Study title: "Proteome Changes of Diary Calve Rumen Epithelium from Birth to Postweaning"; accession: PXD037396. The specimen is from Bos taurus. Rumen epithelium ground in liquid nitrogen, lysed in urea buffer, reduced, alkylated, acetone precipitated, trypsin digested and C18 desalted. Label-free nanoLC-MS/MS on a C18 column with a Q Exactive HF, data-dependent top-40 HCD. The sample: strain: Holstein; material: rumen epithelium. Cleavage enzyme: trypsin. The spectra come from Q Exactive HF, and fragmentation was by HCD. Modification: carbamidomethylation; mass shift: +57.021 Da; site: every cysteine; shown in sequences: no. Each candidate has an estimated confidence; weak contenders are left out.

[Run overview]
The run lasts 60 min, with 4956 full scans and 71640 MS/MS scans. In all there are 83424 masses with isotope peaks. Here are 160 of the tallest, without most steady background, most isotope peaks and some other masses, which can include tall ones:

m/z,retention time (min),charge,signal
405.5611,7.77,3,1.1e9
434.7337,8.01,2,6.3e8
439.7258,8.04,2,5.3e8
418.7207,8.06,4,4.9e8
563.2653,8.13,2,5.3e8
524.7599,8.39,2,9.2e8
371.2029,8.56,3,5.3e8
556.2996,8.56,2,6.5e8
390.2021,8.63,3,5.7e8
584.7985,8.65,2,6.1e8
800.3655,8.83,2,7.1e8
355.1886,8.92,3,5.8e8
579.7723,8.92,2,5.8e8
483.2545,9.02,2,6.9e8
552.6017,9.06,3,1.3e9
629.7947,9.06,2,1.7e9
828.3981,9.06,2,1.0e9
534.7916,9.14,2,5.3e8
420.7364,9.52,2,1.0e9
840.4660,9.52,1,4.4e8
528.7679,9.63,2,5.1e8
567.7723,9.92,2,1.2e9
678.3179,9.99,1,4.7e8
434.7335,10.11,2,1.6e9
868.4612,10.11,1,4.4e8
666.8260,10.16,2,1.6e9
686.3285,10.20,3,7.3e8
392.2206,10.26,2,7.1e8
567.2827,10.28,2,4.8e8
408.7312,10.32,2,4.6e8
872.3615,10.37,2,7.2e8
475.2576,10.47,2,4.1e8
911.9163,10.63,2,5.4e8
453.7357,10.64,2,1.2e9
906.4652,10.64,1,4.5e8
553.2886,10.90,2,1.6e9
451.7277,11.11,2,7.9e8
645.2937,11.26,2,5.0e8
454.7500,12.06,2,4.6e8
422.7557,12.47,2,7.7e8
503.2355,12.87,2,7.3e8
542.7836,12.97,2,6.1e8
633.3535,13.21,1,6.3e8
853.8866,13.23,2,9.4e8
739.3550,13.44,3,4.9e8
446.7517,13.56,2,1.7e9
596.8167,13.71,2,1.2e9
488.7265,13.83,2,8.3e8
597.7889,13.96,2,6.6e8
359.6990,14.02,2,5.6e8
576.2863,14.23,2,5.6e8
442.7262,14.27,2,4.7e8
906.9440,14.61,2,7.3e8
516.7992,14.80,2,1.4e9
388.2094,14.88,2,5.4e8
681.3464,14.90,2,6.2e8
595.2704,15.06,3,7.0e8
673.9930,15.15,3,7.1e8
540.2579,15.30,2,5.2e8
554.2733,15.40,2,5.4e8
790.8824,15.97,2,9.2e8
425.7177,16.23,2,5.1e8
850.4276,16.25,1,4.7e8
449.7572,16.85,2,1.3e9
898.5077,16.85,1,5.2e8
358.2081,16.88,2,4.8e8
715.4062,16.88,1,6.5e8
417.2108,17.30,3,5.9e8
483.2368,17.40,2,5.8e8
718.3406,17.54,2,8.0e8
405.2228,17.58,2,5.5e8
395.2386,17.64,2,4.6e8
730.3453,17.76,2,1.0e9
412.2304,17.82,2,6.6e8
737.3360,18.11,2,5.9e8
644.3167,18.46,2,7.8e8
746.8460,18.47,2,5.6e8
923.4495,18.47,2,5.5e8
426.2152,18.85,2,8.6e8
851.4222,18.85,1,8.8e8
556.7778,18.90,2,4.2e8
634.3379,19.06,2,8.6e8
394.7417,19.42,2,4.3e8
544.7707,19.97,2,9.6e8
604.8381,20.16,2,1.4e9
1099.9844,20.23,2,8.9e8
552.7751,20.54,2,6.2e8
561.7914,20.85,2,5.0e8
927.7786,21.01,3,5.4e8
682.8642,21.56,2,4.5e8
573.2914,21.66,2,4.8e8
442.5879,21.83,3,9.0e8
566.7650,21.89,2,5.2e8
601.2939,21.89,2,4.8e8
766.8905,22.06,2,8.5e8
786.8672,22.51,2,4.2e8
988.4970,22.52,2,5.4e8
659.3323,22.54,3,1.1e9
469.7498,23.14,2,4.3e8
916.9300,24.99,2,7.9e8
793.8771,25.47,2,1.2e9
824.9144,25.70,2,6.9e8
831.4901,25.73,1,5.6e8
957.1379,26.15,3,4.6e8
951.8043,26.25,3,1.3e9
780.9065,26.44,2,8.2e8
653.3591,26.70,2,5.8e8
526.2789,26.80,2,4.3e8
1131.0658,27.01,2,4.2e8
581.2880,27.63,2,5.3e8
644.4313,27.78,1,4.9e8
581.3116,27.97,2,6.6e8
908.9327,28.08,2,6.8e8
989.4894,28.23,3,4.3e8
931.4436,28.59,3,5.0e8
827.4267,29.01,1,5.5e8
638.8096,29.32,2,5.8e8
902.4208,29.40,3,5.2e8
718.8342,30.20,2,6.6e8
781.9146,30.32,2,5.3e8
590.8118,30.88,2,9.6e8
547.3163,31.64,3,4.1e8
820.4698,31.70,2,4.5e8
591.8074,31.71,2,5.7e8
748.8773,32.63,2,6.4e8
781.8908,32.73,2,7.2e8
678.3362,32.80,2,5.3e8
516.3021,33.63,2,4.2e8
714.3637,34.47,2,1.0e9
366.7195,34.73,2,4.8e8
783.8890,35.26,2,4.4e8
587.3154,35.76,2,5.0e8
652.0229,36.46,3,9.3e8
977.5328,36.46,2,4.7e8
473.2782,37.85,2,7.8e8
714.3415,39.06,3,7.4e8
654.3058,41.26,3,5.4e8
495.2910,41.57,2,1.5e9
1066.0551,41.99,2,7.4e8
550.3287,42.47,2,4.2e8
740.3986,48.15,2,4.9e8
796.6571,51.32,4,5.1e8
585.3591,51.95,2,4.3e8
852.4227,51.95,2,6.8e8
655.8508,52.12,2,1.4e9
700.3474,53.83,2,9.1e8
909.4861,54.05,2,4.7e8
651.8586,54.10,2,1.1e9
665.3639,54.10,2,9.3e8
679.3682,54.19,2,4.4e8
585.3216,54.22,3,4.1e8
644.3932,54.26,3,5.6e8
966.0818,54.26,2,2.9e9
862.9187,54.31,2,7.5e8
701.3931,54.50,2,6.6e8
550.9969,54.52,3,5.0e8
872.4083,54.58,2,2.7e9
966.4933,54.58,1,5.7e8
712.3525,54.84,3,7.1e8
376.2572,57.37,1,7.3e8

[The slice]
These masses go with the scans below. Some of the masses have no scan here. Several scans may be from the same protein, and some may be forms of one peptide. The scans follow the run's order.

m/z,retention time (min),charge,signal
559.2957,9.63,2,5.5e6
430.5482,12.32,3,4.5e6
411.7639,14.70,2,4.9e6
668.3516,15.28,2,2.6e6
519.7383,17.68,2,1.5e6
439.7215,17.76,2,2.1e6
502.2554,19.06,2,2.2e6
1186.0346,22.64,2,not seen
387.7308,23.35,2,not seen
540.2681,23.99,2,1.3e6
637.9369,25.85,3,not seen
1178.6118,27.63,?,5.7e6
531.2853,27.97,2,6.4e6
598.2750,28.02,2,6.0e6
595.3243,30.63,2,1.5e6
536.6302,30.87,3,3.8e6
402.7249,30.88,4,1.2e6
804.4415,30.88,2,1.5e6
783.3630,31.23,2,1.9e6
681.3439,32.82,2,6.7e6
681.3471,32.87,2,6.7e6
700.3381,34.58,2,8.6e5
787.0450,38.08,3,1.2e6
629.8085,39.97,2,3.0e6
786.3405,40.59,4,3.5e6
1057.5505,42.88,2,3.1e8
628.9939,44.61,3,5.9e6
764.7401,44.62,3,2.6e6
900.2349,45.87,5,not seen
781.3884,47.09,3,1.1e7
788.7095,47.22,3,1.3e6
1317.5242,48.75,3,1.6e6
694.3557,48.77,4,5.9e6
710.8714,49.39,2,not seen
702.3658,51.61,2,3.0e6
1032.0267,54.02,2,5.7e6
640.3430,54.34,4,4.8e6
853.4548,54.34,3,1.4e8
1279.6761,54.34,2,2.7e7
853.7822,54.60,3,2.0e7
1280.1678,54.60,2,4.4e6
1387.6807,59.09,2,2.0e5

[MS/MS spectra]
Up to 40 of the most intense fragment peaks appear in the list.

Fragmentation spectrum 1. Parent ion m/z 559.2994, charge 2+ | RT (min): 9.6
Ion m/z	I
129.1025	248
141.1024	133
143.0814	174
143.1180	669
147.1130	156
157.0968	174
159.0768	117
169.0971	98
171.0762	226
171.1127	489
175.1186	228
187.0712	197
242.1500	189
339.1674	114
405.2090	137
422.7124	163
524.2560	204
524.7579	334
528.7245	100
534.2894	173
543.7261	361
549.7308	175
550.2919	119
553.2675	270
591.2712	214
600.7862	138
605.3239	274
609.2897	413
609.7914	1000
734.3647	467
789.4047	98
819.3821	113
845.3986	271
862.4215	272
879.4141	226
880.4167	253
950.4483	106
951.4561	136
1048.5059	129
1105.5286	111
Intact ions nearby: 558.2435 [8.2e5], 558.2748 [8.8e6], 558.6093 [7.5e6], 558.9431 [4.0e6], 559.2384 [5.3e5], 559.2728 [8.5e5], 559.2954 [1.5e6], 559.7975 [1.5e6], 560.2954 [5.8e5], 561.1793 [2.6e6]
Likeliest peptide: AALQEASTQAK
Posterior probability: 0.99
Protein: Laminin subunit alpha-3 (LAMA3, A0AAA9RWY8)
Fragment matches:
- y1-H2O, 129.1025
- b2, 143.0814
- y1, 147.1130
- y8-H2O^2, 422.7124
- y5, 534.2894
- p-H2O^2, 550.2919
- y6, 605.3239
- y7, 734.3647
- y8-NH3, 845.3986
- y8, 862.4215

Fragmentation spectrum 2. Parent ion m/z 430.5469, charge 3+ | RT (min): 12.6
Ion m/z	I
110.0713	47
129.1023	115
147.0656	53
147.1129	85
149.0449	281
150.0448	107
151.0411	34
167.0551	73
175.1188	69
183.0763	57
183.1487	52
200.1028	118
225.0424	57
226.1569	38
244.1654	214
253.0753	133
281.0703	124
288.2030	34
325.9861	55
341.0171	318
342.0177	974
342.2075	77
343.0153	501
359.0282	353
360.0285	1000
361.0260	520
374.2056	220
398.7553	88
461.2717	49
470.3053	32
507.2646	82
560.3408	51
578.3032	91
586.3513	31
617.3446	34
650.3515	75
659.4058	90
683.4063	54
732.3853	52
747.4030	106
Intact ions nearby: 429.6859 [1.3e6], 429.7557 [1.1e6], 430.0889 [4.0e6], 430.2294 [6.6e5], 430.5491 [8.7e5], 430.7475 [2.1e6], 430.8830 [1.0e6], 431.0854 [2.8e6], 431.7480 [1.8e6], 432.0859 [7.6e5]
Likeliest peptide: KFPLCDGSHTK
Posterior probability: 0.55
Other contenders: something unlisted (confidence 0.45)
Protein: CDGSH iron-sulfur domain-containing protein 1 (CISD1, Q3ZBU2), if the peptide is right
Fragment matches:
- imm H, 110.0713
- y1-H2O, 129.1023
- y1, 147.1129

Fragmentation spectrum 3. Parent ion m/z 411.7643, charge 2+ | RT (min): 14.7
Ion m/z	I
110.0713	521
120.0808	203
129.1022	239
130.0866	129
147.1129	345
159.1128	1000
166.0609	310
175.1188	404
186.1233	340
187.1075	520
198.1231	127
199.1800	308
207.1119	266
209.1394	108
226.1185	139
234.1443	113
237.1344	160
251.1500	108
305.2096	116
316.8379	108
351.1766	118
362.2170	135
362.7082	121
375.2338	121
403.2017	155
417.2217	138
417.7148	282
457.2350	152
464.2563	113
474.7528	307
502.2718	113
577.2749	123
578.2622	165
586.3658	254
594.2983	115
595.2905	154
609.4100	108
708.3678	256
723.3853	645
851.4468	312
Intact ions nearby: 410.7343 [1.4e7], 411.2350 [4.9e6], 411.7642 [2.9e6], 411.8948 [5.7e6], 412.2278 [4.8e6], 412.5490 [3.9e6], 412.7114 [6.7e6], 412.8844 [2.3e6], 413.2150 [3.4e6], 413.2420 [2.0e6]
Likeliest peptide: NVHILVK
Posterior probability: 0.95
Protein: Laminin subunit alpha-3 (LAMA3, A0AAA9RWY8)
Fragment matches:
- imm H, 110.0713
- y1-H2O, 129.1022
- y1-NH3, 130.0866
- y1, 147.1129
- a2, 186.1233
- y5^2, 305.2096
- b3, 351.1766
- b4, 464.2563
- y5, 609.4100

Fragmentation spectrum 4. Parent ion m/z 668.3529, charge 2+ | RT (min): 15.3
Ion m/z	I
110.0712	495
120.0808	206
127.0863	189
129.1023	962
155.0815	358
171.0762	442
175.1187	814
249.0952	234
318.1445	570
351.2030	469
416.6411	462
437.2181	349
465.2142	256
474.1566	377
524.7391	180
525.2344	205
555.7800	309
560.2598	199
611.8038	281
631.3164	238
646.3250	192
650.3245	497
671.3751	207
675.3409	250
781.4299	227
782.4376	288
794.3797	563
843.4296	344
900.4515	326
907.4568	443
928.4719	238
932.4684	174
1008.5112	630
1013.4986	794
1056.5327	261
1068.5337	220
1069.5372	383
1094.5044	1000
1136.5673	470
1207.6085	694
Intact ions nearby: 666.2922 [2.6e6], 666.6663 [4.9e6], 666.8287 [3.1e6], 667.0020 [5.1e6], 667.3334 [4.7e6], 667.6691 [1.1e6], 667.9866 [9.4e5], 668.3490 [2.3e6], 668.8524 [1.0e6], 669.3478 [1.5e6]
Likeliest peptide: KAQTLYNNIDR
Posterior probability: 0.99
Protein: Laminin subunit alpha-3 (LAMA3, A0AAA9RWY8)
Fragment matches:
- y1, 175.1187
- y5, 631.3164
- y6, 794.3797
- y7, 907.4568
- y8, 1008.5112
- y9, 1136.5673
- y10, 1207.6085

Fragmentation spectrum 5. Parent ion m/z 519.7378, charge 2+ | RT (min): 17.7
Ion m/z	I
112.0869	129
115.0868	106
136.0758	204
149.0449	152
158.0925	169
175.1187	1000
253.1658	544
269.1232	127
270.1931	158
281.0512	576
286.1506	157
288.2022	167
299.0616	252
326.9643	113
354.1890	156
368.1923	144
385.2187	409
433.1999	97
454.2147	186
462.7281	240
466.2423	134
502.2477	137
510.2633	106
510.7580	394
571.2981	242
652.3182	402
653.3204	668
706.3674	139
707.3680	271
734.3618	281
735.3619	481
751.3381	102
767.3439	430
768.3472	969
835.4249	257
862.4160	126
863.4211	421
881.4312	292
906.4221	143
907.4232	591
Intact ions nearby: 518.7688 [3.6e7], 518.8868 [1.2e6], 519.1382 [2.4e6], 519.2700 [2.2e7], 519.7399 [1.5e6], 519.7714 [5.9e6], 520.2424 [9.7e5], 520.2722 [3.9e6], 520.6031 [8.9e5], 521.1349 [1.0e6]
Likeliest peptide: DALNDYEAK
Posterior probability: 0.60
Other contenders: something unlisted (confidence 0.40)
Protein: Laminin subunit alpha-3 (LAMA3, A0AAA9RWY8), if the peptide is right
Fragment matches:
- imm Y, 136.0758
- y4, 510.2633
- y8-NH3, 906.4221
Probable co-eluting peptide: IRDWYQR/2 at m/z 518.77, with y1 175.1187, b2 270.1931, b3 385.2187, y3 466.2423, b4 571.2981, y4 652.3182, b5 734.3618, y5 767.3439, b6 862.4160

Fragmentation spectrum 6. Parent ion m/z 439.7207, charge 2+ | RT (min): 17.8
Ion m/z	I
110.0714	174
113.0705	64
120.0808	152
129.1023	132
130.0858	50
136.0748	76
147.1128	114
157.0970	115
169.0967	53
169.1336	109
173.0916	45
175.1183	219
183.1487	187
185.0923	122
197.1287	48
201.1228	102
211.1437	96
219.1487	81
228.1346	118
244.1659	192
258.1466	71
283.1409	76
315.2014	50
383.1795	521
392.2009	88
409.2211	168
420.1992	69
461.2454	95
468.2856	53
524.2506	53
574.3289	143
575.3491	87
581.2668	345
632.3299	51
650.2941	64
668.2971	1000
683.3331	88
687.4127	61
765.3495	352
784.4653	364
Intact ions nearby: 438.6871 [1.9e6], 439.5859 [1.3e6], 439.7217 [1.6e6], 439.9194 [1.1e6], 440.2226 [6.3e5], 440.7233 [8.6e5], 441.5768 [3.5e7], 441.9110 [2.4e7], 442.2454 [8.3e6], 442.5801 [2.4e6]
Likeliest peptide: LPSGDFSR
Posterior probability: 0.99
Protein: Laminin subunit alpha-3 (LAMA3, A0AAA9RWY8)
Fragment matches:
- imm F, 120.0808
- internal-PS-CO, 157.0970
- y1, 175.1183
- a2, 183.1487
- internal-PS, 185.0923
- b2, 211.1437
- y7^2, 383.1795
- y3, 409.2211
- y4, 524.2506
- y5, 581.2668
- y6-H2O, 650.2941
- y6, 668.2971
- y7, 765.3495
Probable co-eluting peptide: LPANHPLLTGQR/3 at m/z 439.59, with y4 461.2454, y5 574.3289, y6 687.4127, y7 784.4653

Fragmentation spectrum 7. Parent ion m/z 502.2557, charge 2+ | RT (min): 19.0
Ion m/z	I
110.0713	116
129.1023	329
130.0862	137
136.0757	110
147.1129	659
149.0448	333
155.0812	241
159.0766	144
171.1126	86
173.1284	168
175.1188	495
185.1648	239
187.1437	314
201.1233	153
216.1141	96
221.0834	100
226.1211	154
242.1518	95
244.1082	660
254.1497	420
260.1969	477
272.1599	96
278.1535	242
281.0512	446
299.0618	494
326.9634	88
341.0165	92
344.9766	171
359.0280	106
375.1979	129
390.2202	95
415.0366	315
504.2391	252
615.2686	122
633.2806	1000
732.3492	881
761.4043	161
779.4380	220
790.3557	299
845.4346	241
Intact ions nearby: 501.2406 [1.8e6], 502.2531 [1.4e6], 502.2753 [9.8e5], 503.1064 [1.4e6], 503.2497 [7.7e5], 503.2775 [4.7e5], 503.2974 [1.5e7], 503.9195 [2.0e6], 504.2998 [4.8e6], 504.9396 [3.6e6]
Likeliest peptide: ASLVEEAER
Posterior probability: 0.99
Protein: Laminin subunit alpha-3 (LAMA3, A0AAA9RWY8)
Fragment matches:
- b2, 159.0766
- internal-SL-CO, 173.1284
- y1, 175.1188
- internal-SL, 201.1233
- y4-NH3^2, 244.1082
- b3-H2O, 254.1497
- b3, 272.1599
- y3, 375.1979
- y4, 504.2391
- y5-H2O, 615.2686
- y5, 633.2806
- y6, 732.3492
- y7, 845.4346

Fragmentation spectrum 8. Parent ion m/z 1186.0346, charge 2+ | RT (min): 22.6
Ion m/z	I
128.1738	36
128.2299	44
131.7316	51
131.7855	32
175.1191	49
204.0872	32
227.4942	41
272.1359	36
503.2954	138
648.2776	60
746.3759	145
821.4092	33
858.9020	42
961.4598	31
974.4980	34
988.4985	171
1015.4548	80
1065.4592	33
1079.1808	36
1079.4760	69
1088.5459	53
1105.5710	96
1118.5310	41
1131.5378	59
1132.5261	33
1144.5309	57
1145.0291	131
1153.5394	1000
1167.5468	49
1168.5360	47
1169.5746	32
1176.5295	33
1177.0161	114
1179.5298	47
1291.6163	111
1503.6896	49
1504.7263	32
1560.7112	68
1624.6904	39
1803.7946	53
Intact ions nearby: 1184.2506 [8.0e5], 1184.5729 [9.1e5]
Likeliest peptide: NNYATM[+15.9949]RPDSTEIDQDTINR with an M+1 precursor
Posterior probability: 0.90
Protein: Collagen alpha-2(VI) chain (COL6A2, A0AAA9TXG2)
Fragment matches:
- y1, 175.1191
- y2-NH3, 272.1359
- y4, 503.2954
- y6, 746.3759
- y14-H2O^2, 821.4092
- y8, 974.4980
- b9-CH4SO, 1015.4548
- b9, 1079.4760
- p-CH4SO^2, 1153.5394
- p-H2O^2, 1176.5295
- p-NH3^2, 1177.0161
- y11, 1291.6163
- y13, 1503.6896
- b14, 1624.6904

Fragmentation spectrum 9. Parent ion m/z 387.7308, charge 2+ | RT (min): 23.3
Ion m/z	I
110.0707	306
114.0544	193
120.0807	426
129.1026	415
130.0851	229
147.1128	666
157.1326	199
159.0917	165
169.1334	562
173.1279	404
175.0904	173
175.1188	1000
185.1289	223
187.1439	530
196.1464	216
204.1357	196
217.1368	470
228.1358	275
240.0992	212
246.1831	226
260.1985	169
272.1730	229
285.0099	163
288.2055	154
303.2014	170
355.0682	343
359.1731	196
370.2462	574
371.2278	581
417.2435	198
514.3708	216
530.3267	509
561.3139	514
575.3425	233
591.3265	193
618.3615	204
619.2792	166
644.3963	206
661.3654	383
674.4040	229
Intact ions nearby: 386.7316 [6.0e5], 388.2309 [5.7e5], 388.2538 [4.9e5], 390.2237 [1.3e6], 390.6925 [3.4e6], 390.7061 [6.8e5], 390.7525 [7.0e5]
Likeliest peptide: IMLNVGK
Posterior probability: 0.99
Protein: Laminin subunit alpha-3 (LAMA3, A0AAA9RWY8)
Fragment matches:
- y1-H2O, 129.1026
- y1-NH3, 130.0851
- y1, 147.1128
- y2, 204.1357
- a2, 217.1368
- y3, 303.2014
- internal-MLN, 359.1731
- y4, 417.2435
- y5, 530.3267
- y6, 661.3654

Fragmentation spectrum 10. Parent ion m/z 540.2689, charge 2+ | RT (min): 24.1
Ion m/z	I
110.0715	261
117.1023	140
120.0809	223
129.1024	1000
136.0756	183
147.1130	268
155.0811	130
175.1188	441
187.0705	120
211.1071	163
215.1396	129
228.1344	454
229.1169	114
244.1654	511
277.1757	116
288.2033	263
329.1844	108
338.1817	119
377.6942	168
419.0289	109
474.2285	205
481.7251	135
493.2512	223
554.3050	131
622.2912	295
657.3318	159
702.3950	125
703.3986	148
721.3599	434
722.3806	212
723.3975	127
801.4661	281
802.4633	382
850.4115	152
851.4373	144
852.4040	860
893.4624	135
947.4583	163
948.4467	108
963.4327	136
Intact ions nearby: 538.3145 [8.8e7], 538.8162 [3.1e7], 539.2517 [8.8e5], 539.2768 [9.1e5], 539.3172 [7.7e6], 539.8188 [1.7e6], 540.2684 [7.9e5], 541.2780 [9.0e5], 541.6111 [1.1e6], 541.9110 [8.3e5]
Likeliest peptide: VQMVEGNFR
Posterior probability: 0.99
Protein: Laminin subunit alpha-3 (LAMA3, A0AAA9RWY8)
Fragment matches:
- imm F, 120.0809
- y1, 175.1188
- b2-NH3, 211.1071
- b2, 228.1344
- y8-H2O^2, 481.7251
- y4, 493.2512
- y5, 622.2912
- y6, 721.3599
- y7, 852.4040
- y8-NH3, 963.4327

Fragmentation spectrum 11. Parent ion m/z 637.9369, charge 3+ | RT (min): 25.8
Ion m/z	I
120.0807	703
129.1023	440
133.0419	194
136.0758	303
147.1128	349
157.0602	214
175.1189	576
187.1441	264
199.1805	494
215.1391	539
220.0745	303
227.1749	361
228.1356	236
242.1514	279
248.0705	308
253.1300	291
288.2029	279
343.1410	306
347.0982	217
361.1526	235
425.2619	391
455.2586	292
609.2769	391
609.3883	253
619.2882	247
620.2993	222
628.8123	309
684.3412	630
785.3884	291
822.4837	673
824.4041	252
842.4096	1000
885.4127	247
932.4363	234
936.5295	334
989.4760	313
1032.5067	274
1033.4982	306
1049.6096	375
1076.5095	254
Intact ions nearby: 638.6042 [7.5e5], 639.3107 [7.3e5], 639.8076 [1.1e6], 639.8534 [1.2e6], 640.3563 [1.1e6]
Likeliest peptide: CSLCGEESFGTGSDHLR
Posterior probability: 0.99
Protein: PGM5 protein (PGM5, A6QNJ7)
Fragment matches:
- imm F, 120.0807
- a1, 133.0419
- y1, 175.1189
- a2, 220.0745
- b2, 248.0705
- y2, 288.2029
- b3-H2O, 343.1410
- b3, 361.1526
- y3, 425.2619
- y6, 684.3412
- y7, 785.3884
- y8-H2O, 824.4041
- y8, 842.4096
- y9, 989.4760
- y10, 1076.5095

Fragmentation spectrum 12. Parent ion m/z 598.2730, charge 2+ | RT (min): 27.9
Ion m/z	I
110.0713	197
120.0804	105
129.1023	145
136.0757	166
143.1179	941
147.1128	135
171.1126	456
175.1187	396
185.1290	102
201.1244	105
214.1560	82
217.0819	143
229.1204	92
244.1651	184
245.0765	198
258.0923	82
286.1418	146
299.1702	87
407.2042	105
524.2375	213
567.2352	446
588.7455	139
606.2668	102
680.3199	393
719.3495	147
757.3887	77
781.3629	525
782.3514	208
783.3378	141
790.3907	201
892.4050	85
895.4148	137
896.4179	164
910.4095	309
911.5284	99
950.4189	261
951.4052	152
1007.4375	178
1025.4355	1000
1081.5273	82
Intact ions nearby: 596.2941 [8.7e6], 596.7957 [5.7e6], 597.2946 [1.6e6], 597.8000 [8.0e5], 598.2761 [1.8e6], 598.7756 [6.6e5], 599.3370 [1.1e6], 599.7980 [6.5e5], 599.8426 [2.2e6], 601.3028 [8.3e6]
Likeliest peptide: FPCALACEAR with an M+1 precursor
Posterior probability: 0.99
Protein: Laminin subunit alpha-3 (LAMA3, A0AAA9RWY8)
Fragment matches:
- imm F, 120.0804
- y1, 175.1187
- y9^2, 524.2375
- y5, 606.2668
- y6, 719.3495
- y7, 790.3907
- y8, 950.4189

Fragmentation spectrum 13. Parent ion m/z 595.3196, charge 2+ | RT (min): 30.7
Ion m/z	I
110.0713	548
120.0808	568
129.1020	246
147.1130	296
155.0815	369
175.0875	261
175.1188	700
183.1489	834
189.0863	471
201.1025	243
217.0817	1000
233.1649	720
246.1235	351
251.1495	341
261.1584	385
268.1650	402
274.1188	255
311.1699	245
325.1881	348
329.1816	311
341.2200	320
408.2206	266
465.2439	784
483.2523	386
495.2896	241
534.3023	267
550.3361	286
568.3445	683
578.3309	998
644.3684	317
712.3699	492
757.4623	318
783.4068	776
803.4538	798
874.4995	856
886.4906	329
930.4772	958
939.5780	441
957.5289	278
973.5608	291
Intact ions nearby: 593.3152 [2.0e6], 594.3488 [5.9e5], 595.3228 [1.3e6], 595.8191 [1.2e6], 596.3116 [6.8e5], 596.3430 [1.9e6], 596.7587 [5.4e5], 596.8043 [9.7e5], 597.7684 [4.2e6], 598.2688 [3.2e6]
Likeliest peptide: SEVASSLVLER
Posterior probability: 0.99
Protein: Single-stranded DNA-binding protein, mitochondrial (SSBP1, Q32PB0)
Fragment matches:
- y1, 175.1188
- a2, 189.0863
- b2, 217.0817
- y7, 803.4538
- y8, 874.4995
- b9, 886.4906
- y9, 973.5608

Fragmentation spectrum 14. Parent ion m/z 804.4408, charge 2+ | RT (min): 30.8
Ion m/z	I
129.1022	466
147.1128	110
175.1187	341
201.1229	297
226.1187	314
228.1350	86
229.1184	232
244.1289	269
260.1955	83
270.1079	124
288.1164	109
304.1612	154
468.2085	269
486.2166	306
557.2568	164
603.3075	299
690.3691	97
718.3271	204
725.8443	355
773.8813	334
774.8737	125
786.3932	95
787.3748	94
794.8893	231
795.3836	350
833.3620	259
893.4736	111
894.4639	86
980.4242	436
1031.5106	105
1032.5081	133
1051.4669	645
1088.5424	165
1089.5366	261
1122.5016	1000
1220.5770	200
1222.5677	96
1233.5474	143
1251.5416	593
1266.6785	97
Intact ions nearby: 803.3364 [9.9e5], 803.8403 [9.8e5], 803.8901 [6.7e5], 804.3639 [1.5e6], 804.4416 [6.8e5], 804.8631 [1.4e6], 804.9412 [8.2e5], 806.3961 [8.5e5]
Likeliest peptide: DIINDGKDHLVQIK
Posterior probability: 0.90
Protein: Laminin subunit alpha-3 (LAMA3, A0AAA9RWY8)
Fragment matches:
- y1-H2O, 129.1022
- y1, 147.1128
- a2, 201.1229
- b2, 229.1184
- y2, 260.1955
- y11, 1266.6785

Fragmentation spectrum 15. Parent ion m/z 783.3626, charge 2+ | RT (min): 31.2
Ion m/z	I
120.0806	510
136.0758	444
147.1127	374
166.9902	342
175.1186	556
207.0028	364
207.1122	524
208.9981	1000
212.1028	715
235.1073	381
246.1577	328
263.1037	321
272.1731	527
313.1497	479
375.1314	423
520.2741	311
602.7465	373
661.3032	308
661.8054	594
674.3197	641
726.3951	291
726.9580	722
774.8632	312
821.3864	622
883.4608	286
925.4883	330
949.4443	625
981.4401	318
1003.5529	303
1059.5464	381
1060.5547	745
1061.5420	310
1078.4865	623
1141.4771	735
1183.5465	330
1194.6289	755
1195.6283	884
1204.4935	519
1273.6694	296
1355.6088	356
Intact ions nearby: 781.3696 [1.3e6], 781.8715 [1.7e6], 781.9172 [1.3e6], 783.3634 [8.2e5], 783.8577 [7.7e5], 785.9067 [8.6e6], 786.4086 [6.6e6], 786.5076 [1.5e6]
Likeliest peptide: VDCLEQFGQEANR
Posterior probability: 0.90
Protein: Laminin subunit alpha-3 (LAMA3, A0AAA9RWY8)
Fragment matches:
- imm F, 120.0806
- y1, 175.1186
- b3, 375.1314
- y6, 674.3197
- y7, 821.3864
- y8, 949.4443
- y9, 1078.4865

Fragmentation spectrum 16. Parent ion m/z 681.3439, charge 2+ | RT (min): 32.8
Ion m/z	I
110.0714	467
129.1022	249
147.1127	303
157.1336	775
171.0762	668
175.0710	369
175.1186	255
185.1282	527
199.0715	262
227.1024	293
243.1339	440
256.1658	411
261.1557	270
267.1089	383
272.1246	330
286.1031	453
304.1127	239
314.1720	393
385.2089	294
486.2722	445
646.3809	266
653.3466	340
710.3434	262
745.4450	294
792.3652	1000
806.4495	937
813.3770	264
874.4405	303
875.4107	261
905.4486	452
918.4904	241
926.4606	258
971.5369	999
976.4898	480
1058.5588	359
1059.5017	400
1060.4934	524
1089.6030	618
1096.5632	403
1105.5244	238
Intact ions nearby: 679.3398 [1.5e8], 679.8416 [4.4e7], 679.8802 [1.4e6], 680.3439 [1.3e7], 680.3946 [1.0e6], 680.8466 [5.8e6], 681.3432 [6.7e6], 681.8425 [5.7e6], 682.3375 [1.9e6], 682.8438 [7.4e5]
Likeliest peptide: SSESPEVLDLASK
Posterior probability: 0.99
Protein: Laminin subunit alpha-3 (LAMA3, A0AAA9RWY8)
Fragment matches:
- y1-H2O, 129.1022
- y1, 147.1127
- b2, 175.0710
- b3-H2O, 286.1031
- b3, 304.1127
- y9^2, 486.2722
- y6, 646.3809
- y7, 745.4450
- y9, 971.5369
- y10, 1058.5588

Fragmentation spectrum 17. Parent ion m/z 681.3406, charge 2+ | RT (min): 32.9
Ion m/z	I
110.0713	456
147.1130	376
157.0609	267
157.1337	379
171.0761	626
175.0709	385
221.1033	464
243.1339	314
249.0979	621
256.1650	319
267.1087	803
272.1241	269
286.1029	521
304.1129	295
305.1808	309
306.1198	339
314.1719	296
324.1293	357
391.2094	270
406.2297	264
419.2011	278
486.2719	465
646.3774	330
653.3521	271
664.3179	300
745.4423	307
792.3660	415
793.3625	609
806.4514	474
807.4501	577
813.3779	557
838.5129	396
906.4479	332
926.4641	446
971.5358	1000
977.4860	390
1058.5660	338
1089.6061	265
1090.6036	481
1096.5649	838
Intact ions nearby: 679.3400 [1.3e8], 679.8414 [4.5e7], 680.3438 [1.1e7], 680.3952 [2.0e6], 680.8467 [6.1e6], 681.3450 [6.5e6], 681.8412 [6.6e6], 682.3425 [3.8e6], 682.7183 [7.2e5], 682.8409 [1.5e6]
The same precursor as scan 16 and at about the same time. Shared peaks include that scan's b2, b3, y1, y6, y7, y9, y9^2 and y10.
Likeliest peptide: SSESPEVLDLASK
Posterior probability: 0.99
Protein: Laminin subunit alpha-3 (LAMA3, A0AAA9RWY8)
Fragment matches:
- y1, 147.1130
- b2-H2O, 157.0609
- b2, 175.0709
- b3-H2O, 286.1029
- b3, 304.1129
- y3, 305.1808
- y9^2, 486.2719
- y6, 646.3774
- y7, 745.4423
- y9, 971.5358
- y10, 1058.5660

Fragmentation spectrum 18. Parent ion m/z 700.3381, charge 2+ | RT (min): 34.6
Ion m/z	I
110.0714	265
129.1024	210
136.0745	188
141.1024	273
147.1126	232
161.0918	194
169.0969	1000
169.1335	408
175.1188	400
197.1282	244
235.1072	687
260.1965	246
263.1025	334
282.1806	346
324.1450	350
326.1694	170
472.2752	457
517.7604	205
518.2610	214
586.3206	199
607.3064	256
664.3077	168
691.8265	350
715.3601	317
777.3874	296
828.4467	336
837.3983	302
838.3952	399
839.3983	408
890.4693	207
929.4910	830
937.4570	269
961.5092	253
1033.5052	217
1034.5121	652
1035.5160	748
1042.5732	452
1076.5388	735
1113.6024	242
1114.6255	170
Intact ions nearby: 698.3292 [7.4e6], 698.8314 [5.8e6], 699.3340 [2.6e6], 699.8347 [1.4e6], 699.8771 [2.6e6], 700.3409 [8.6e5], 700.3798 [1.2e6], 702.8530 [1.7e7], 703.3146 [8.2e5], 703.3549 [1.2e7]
Likeliest peptide: WHDALLLCESR
Posterior probability: 0.99
Protein: C-type mannose receptor 2 (MRC2, A0A3Q1M5H7)
Fragment matches:
- imm H, 110.0714
- y1, 175.1188
- b2, 324.1450
- y10^2, 607.3064
- y5, 664.3077
- p-NH3^2, 691.8265
- y6, 777.3874
- y7, 890.4693
- y8, 961.5092
- y9, 1076.5388
Probable co-eluting peptide: STPAITLENPDIK/2 at m/z 699.88, with y1 147.1126, y2 260.1965, y4 472.2752, y5 586.3206, y6 715.3601, y7 828.4467, y8 929.4910, y9 1042.5732

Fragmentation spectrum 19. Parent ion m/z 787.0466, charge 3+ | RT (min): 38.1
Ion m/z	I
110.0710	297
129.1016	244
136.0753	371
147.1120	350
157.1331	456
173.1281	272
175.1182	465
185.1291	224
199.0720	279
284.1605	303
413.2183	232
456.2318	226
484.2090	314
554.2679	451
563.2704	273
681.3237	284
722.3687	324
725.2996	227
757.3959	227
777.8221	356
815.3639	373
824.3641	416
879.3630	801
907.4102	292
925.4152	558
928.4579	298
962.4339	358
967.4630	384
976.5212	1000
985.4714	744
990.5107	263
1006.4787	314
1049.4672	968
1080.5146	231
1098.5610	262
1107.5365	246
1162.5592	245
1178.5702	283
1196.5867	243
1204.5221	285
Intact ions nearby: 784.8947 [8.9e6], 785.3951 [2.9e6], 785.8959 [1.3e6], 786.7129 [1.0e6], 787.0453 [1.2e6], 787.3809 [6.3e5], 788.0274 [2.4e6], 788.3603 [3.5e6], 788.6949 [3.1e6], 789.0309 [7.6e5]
Likeliest peptide: ALCNHEVTVTAIGIGDM[+15.9949]FHEK with an M+1 precursor
Posterior probability: 0.99
Protein: Collagen alpha-2(VI) chain (COL6A2, A0AAA9TXG2)
Fragment matches:
- imm H, 110.0710
- y1-H2O, 129.1016
- y1, 147.1120
- a2, 157.1331
- b2, 185.1291
- y3, 413.2183
- b10-H2O^2, 554.2679
- b10^2, 563.2704
- b6, 725.2996
- y7-CH4SO, 815.3639
- b7, 824.3641
- y7, 879.3630
- b8-H2O, 907.4102
- b8, 925.4152
- y9-CH4SO, 985.4714
- b9-H2O, 1006.4787
- y9, 1049.4672
- y10-CH4SO, 1098.5610
- y10, 1162.5592
- b11-H2O, 1178.5702

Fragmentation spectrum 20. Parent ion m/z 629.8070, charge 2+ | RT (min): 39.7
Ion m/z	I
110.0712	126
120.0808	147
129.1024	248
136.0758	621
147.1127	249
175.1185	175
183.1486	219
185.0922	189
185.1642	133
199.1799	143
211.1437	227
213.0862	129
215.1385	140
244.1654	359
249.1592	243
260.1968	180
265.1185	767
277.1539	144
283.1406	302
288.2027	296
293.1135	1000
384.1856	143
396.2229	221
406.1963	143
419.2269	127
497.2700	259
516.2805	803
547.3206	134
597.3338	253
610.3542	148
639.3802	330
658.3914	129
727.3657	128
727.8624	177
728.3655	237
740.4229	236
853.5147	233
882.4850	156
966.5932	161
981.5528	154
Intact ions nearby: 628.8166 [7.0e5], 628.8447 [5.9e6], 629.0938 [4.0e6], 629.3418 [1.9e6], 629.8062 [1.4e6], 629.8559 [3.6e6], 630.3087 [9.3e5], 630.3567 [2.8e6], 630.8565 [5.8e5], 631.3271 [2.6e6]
Likeliest peptide: DPN[+0.9840]SWGLNLNK
Posterior probability: 0.40
Other contenders: something unlisted (confidence 0.60)
Protein: Glutathione reductase (GSR, E1BKZ1), if the peptide is right
Fragment matches:
- y1-H2O, 129.1024
- y1, 147.1127
- a2, 185.0922
- b2, 213.0862
- y6, 658.3914

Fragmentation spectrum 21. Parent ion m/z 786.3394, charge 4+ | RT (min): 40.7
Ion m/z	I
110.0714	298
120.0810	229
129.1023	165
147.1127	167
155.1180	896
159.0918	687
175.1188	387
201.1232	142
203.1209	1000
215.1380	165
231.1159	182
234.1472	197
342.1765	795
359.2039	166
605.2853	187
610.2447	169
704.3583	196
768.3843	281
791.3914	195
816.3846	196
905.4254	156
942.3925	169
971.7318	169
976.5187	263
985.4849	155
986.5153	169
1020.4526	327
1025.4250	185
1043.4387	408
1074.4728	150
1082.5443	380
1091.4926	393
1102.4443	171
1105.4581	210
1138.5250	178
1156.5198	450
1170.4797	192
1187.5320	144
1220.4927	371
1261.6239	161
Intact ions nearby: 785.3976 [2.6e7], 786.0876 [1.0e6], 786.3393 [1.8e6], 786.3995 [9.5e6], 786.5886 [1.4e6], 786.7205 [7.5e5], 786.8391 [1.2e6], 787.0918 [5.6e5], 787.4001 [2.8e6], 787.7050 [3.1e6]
Likeliest peptide: VMWNTAVHSEFMHDHVDYGFQSCESK with an M+1 precursor
Posterior probability: 0.75
Other contenders: VMWN[+0.9840]TAVHSEFMHDHVDYGFQSCESK (confidence 0.10); something unlisted (confidence 0.15)
Deamidation and a 13C precursor both add about 1 Da.
Protein: Glutathione reductase (GSR, E1BKZ1)
Fragment matches (top candidate):
- imm H, 110.0714
- imm F, 120.0810
- y1-H2O, 129.1023
- y1, 147.1127
- imm W, 159.0918
- a2, 203.1209
- b2, 231.1159
- y2, 234.1472
- y5, 610.2447
- y8, 942.3925
- y9, 1105.4581
- y19^2, 1170.4797
- y10, 1220.4927

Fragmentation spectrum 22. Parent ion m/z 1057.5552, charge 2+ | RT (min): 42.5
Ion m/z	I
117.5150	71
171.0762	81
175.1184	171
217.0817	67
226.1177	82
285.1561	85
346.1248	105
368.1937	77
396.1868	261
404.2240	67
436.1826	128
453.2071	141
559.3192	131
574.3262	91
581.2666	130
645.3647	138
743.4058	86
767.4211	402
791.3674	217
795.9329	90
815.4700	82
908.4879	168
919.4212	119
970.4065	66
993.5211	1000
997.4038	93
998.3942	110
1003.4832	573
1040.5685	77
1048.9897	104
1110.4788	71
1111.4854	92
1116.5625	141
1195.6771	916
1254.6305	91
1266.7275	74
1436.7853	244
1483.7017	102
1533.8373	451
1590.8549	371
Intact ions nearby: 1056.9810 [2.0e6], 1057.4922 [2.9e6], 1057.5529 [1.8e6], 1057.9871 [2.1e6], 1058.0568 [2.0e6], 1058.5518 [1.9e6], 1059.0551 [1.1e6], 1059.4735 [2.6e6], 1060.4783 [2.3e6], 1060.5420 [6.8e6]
Likeliest peptide: unassigned
Part of the spectrum fits: SEEWVDNHLPMTDAELAR/2 at m/z 1056.98, with y1 175.1184, b2 217.0817, b3 346.1248, y5 559.3192, b8 997.4038, y9 1003.4832, b9 1110.4788

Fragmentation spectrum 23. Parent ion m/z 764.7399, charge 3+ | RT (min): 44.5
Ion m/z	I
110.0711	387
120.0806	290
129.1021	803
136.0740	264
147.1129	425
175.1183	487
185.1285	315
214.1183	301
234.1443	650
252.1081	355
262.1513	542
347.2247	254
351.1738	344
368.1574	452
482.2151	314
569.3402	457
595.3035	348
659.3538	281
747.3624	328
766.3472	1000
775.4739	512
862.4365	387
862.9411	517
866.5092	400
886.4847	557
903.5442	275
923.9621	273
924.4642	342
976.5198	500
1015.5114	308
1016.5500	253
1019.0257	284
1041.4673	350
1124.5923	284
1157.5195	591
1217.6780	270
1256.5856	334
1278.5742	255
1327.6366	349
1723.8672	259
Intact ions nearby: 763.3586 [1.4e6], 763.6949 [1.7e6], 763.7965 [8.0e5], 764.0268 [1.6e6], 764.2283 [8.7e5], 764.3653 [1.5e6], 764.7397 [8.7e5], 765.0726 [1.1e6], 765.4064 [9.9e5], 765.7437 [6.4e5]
Likeliest peptide: KQNVVPTVVAVGSDVDTDVLSK, carrying a sodium ion in place of a proton (+21.982 Da) at an undetermined site
Posterior probability: 0.40
Other contenders: something unlisted (confidence 0.60)
Protein: Collagen alpha-2(VI) chain (COL6A2, A0AAA9TXG2), if the peptide is right
Fragment matches:
- b2-H2O^2, 120.0806
- y1-H2O, 129.1021
- y1, 147.1129
- y2, 234.1443
- y3, 347.2247
- b5, 569.3402
- y17^2, 862.4365
- y17^2+i, 862.9411
- b8, 866.5092
- b18^2, 923.9621
- b18^2+i, 924.4642
- y11, 1157.5195
- y12, 1256.5856
- y13, 1327.6366
- y17, 1723.8672

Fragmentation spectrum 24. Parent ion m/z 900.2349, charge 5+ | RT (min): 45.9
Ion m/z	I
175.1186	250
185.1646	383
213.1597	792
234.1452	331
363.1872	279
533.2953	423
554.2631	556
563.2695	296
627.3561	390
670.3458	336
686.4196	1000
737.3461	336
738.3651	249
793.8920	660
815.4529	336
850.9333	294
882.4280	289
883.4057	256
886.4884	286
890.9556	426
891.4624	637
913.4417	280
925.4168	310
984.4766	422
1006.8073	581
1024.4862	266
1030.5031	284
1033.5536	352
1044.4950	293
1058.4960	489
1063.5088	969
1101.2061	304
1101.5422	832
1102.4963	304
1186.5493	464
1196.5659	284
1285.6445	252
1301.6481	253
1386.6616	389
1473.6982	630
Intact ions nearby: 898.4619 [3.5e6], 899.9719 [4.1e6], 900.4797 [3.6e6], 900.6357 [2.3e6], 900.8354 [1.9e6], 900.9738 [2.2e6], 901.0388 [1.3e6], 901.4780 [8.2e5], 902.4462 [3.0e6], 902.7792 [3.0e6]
Likeliest peptide: ALCNHEVTVTAIGIGDMFHEKHESENLYSIACDKPQQVR
Posterior probability: 0.90
Protein: Collagen alpha-2(VI) chain (COL6A2, A0AAA9TXG2)
Fragment matches:
- y1, 175.1186
- b10-H2O^2, 554.2631
- b10^2, 563.2695
- y5, 627.3561
- b17-NH3^2, 883.4057
- b8, 925.4168
- y25^3, 1006.8073
- b9, 1024.4862
- y8, 1030.5031
- y26^3, 1044.4950
- y27^3, 1063.5088
- y28^3, 1101.2061
- y9, 1101.5422
- b11, 1196.5659
- y11, 1301.6481

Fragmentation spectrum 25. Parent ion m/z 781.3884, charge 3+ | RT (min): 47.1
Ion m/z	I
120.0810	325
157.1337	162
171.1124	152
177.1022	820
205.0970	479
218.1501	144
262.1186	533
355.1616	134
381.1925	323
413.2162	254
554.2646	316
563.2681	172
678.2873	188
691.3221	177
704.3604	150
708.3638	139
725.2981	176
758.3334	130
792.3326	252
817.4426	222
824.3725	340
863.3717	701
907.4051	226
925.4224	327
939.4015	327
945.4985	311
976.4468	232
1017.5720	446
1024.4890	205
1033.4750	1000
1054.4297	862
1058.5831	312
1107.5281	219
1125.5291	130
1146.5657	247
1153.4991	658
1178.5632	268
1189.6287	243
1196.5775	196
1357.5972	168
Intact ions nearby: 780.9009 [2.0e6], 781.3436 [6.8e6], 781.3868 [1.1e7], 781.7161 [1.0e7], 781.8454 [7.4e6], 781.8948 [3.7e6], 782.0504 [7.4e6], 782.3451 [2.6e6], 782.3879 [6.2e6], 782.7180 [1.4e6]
Against scan 24, this peptide measures about 2154.99 Da lighter. Recurring here: scan 24's b8, b9, b10^2 and b11.
Likeliest peptide: ALCNHEVTVTAIGIGDMFHEK
Posterior probability: 0.90
Protein: Collagen alpha-2(VI) chain (COL6A2, A0AAA9TXG2)
Fragment matches:
- imm F, 120.0810
- a2, 157.1337
- internal-IG, 171.1124
- y3, 413.2162
- b10-H2O^2, 554.2646
- b10^2, 563.2681
- y5, 691.3221
- b6, 725.2981
- b7, 824.3725
- y7, 863.3717
- b8-H2O, 907.4051
- b8, 925.4224
- y8, 976.4468
- b9, 1024.4890
- y9, 1033.4750
- b10-H2O, 1107.5281
- b10, 1125.5291
- y10, 1146.5657
- b11-H2O, 1178.5632
- b11, 1196.5775
Probable co-eluting peptide: GFGFVDFNSEEDAK/2 at m/z 781.35, with b2 205.0970, y2 218.1501, b3 262.1186, y7 792.3326, y8 939.4015, y9 1054.4297, y10 1153.4991, y12 1357.5972

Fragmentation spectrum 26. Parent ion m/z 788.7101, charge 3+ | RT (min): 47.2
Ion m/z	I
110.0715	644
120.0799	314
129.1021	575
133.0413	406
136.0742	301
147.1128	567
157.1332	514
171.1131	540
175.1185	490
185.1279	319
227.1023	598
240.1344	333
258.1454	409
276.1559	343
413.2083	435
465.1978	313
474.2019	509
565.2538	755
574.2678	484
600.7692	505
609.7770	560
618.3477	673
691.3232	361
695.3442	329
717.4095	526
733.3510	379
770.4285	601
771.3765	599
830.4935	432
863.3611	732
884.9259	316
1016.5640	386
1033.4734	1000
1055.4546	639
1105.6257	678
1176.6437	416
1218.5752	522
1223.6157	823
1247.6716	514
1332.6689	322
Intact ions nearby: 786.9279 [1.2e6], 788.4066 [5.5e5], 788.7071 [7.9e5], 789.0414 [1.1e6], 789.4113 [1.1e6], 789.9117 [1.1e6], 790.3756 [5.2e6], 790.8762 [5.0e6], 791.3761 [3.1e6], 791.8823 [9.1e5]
Against scan 25, this peptide measures about 21.97 Da heavier. Recurring here: scan 25's y3, y5, y7 and y9.
Likeliest peptide: ALCNHEVTVTAIGIGDMFHEK with a sodium ion in place of a proton (+21.982 Da); the site is not settled
Posterior probability: 0.90
Protein: Collagen alpha-2(VI) chain (COL6A2, A0AAA9TXG2)
Fragment matches:
- imm H, 110.0715
- imm F, 120.0799
- y1-H2O, 129.1021
- imm C(cam), 133.0413
- y1, 147.1128
- a2, 157.1332
- internal-IG, 171.1131
- b2, 185.1279
- y2-H2O, 258.1454
- y2, 276.1559
- y3, 413.2083
- b8-H2O^2, 465.1978
- b8^2, 474.2019
- b10-H2O^2, 565.2538
- b10^2, 574.2678
- b11-H2O^2, 600.7692
- b11^2, 609.7770
- y5, 691.3232
- b15-NH3^2, 771.3765
- y7, 863.3611
- y16^2, 884.9259
- y9, 1033.4734
- b11, 1218.5752

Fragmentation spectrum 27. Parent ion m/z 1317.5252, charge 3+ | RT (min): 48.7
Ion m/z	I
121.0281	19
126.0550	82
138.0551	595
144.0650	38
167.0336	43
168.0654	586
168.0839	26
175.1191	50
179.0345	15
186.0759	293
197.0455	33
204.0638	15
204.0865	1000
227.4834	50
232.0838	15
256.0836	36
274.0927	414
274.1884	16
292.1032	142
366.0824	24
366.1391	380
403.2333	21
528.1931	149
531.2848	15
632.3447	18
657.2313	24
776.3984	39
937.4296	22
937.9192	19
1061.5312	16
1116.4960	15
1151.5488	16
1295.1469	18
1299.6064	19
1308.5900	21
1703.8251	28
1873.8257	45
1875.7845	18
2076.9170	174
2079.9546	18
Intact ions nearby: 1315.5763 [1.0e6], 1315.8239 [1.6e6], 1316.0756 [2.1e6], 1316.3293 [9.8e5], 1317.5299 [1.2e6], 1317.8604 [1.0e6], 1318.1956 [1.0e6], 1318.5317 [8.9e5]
Likeliest peptide: GTFTDCMLAN[+2075.7299]MTQEVR with an M+1 precursor
Posterior probability: 0.90
Protein: Collagen alpha-2(VI) chain (COL6A2, A0AAA9TXG2)
Fragment matches:
- HexNAc fragment, 138.0551
- HexNAc fragment, 144.0650
- HexNAc-2H2O, 168.0654
- y1, 175.1191
- HexNAc-H2O, 186.0759
- HexNAc, 204.0865
- NeuAc-H2O, 274.0927
- y2, 274.1884
- NeuAc, 292.1032
- HexHexNAc, 366.1391
- y3, 403.2333
- Hex2HexNAc, 528.1931
- y4, 531.2848
- y5, 632.3447
- HexHexNAcNeuAc, 657.2313
- Y0^2, 937.4296
- y9, 1061.5312
- Y0, 1873.8257
- Y1, 2076.9170

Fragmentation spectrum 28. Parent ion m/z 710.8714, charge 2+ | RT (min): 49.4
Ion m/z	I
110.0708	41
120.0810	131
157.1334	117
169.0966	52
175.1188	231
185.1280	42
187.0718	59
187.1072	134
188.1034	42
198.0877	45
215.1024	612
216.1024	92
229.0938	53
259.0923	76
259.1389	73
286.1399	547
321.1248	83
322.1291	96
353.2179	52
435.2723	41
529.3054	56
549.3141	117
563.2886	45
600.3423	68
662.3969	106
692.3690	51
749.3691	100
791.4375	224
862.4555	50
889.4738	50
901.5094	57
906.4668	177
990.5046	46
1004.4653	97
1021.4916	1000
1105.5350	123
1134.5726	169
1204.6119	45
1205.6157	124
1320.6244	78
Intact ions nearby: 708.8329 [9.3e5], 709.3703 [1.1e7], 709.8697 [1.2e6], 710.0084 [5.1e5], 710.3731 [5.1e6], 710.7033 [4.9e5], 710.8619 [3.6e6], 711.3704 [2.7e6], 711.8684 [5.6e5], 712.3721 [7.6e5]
Likeliest peptide: NNFGVTFPIFHK
Posterior probability: 0.45
Other contenders: MIMQDKLEKER (confidence 0.05); something unlisted (confidence 0.50)
More than one peptide fits the precursor and some of the fragments.
Protein: Probable glutathione peroxidase 8 (GPX8, Q2NL01), if the peptide is right
Fragment matches (top candidate):
- imm H, 110.0708
- imm F, 120.0810
- b2, 229.0938
- b9, 990.5046

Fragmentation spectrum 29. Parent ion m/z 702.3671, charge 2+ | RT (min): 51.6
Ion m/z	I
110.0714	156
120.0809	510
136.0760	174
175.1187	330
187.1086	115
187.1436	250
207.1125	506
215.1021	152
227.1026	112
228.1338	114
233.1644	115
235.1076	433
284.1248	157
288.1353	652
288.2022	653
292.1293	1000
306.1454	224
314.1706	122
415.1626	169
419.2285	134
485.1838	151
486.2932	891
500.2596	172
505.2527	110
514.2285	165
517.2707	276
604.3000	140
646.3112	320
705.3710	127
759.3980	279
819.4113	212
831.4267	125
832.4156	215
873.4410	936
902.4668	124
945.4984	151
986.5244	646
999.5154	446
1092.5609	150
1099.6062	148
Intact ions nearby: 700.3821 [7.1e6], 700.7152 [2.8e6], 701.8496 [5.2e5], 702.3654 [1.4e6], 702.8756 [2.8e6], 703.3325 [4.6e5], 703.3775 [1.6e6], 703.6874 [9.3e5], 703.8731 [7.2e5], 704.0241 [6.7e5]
Likeliest peptide: SFGLPADMVPLEK
Posterior probability: 0.99
Protein: Laminin subunit alpha-3 (LAMA3, A0AAA9RWY8)
Fragment matches:
- imm F, 120.0809
- a2, 207.1125
- b2, 235.1076
- internal-PAD, 284.1248
- b3, 292.1293
- internal-PADM, 415.1626
- y4, 486.2932
- y9^2, 500.2596
- y7, 831.4267
- y8, 902.4668
- y9, 999.5154

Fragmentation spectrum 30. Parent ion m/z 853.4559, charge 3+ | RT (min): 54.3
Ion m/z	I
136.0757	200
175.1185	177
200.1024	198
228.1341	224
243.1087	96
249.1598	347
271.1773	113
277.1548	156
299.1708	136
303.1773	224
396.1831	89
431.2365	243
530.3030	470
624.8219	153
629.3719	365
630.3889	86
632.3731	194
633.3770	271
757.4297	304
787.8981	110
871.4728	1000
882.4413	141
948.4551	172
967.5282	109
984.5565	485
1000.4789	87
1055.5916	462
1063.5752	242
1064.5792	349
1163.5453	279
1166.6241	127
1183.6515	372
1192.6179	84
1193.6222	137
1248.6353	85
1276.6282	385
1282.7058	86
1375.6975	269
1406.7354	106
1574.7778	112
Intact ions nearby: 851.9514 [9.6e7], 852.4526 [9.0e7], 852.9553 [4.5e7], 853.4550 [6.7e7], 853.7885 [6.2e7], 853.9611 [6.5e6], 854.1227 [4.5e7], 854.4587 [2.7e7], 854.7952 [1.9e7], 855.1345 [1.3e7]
Likeliest peptide: YLNSFSHVGTGIVQAINQVVQGAR
Posterior probability: 0.99
Protein: Collagen alpha-2(VI) chain (COL6A2, A0AAA9TXG2)
Fragment matches:
- imm Y, 136.0757
- y1, 175.1185
- internal-QA, 200.1024
- internal-LN, 228.1341
- internal-NQ, 243.1087
- a2, 249.1598
- b2, 277.1548
- internal-VQA, 299.1708
- y3, 303.1773
- y4, 431.2365
- y5, 530.3030
- y6, 629.3719
- y7, 757.4297
- b15^2, 787.8981
- y8, 871.4728
- b8, 948.4551
- y19^2, 967.5282
- y9, 984.5565
- y10, 1055.5916
- b11, 1163.5453
- y11-NH3, 1166.6241
- y11, 1183.6515
- b23^2, 1192.6179
- a12, 1248.6353
- b12, 1276.6282
- b13, 1375.6975

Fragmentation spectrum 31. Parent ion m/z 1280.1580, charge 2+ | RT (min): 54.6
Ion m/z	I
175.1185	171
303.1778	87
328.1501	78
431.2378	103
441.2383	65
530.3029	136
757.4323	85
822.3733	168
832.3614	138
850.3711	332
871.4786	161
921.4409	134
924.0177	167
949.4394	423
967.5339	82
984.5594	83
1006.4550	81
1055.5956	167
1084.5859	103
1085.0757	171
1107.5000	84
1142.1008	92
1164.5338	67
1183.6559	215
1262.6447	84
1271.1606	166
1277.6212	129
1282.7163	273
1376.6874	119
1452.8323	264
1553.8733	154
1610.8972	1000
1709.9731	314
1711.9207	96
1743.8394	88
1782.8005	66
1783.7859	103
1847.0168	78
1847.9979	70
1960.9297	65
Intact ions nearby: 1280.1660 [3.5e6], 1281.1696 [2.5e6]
Against scan 30, the neutral mass is about 0.96 Da heavier. Shared peaks include that scan's y4, y5, y7, y8, y9, y10, y11 and y19^2.
Likeliest peptide: YLN[+0.9840]SFSHVGTGIVQAINQVVQGAR
Posterior probability: 0.95
Protein: Collagen alpha-2(VI) chain (COL6A2, A0AAA9TXG2)
Fragment matches:
- y1, 175.1185
- y3, 303.1778
- y4, 431.2378
- y5, 530.3029
- y7, 757.4323
- a7, 822.3733
- b7-H2O, 832.3614
- b7, 850.3711
- y8, 871.4786
- a8, 921.4409
- y18^2, 924.0177
- b8, 949.4394
- y19^2, 967.5339
- y9, 984.5594
- b9, 1006.4550
- y10, 1055.5956
- y21^2, 1084.5859
- b10, 1107.5000
- y22^2, 1142.1008
- b11, 1164.5338
- y11, 1183.6559
- p-H2O^2, 1271.1606
- b12, 1277.6212
- y12, 1282.7163
- b13, 1376.6874
- y14, 1452.8323
- y15, 1553.8733
- y16, 1610.8972
- y17, 1709.9731
- y18, 1847.0168

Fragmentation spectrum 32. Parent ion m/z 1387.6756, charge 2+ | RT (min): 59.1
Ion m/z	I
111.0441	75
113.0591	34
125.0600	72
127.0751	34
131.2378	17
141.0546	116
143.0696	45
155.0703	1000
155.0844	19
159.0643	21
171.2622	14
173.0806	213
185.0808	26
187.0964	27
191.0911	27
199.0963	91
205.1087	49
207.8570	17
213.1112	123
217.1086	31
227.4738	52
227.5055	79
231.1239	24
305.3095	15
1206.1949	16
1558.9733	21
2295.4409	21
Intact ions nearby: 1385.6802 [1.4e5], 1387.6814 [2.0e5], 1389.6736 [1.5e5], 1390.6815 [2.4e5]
Likeliest peptide: no confident match

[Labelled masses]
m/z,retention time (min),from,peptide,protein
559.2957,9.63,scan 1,AALQEASTQAK,LAMA3
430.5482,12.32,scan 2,KFPLCDGSHTK (uncertain),"CISD1, if the peptide is right"
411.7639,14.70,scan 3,NVHILVK,LAMA3
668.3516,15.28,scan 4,KAQTLYNNIDR,LAMA3
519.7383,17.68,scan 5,DALNDYEAK (uncertain),"LAMA3, if the peptide is right"
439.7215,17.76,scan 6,LPSGDFSR,LAMA3
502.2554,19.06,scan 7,ASLVEEAER,LAMA3
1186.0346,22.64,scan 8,NNYATM[+15.9949]RPDSTEIDQDTINR with an M+1 precursor,COL6A2
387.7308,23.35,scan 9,IMLNVGK,LAMA3
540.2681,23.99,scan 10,VQMVEGNFR,LAMA3
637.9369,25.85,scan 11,CSLCGEESFGTGSDHLR,PGM5
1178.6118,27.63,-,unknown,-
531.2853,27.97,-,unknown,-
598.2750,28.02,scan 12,FPCALACEAR with an M+1 precursor,LAMA3
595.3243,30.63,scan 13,SEVASSLVLER,SSBP1
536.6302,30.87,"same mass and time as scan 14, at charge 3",DIINDGKDHLVQIK,LAMA3
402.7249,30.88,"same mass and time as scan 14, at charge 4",DIINDGKDHLVQIK,LAMA3
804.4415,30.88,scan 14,DIINDGKDHLVQIK,LAMA3
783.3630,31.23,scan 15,VDCLEQFGQEANR,LAMA3
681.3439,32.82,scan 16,SSESPEVLDLASK,LAMA3
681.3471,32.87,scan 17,SSESPEVLDLASK,LAMA3
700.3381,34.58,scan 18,WHDALLLCESR,MRC2
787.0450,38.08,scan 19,ALCNHEVTVTAIGIGDM[+15.9949]FHEK with an M+1 precursor,COL6A2
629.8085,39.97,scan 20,DPN[+0.9840]SWGLNLNK (only a guess),"GSR, if the peptide is right"
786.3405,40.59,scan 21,VMWNTAVHSEFMHDHVDYGFQSCESK with an M+1 precursor (uncertain),GSR
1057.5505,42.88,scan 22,unknown,-
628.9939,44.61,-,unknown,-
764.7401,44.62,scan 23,"KQNVVPTVVAVGSDVDTDVLSK and a sodium ion in place of a proton (+21.982 Da), position not fixed by the fragments (only a guess)","COL6A2, if the peptide is right"
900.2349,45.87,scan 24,ALCNHEVTVTAIGIGDMFHEKHESENLYSIACDKPQQVR,COL6A2
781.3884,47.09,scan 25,ALCNHEVTVTAIGIGDMFHEK,COL6A2
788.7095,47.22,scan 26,"ALCNHEVTVTAIGIGDMFHEK plus a sodium ion in place of a proton (+21.982 Da), site not determined",COL6A2
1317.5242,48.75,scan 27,GTFTDCMLAN[+2075.7299]MTQEVR with an M+1 precursor,COL6A2
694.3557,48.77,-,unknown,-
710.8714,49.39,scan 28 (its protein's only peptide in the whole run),NNFGVTFPIFHK (only a guess),"GPX8, if the peptide is right (rests on one peptide)"
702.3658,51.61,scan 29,SFGLPADMVPLEK,LAMA3
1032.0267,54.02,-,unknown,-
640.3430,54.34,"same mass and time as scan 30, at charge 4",YLNSFSHVGTGIVQAINQVVQGAR,COL6A2
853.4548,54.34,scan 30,YLNSFSHVGTGIVQAINQVVQGAR,COL6A2
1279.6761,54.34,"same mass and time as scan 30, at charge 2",YLNSFSHVGTGIVQAINQVVQGAR,COL6A2
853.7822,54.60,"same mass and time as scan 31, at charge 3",YLN[+0.9840]SFSHVGTGIVQAINQVVQGAR,COL6A2
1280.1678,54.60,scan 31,YLN[+0.9840]SFSHVGTGIVQAINQVVQGAR,COL6A2
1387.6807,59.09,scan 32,unknown,-

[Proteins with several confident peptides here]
- Scans 1, 3, 4, 6, 7, 9, 10, 12, 14, 15, 16, 17 and 29: 12 peptides of Laminin subunit alpha-3 (LAMA3, A0AAA9RWY8). These scans cover residues 187-199, 769-775, 901-910, 1541-1553, 1584-1592, 1914-1924, 1942-1948, 1960-1967, 2039-2049, 2135-2143, 2671-2684 and 2903-2915 of its 3334 residues. Scan 5 may belong here too.
- Scans 8, 19, 24, 25, 26, 27, 30 and 31: 5 peptides of Collagen alpha-2(VI) chain (COL6A2, A0AAA9TXG2). These scans cover residues 139-154, 222-241, 754-792 and 918-941 of its 1027 residues. Scan 23 may belong here too.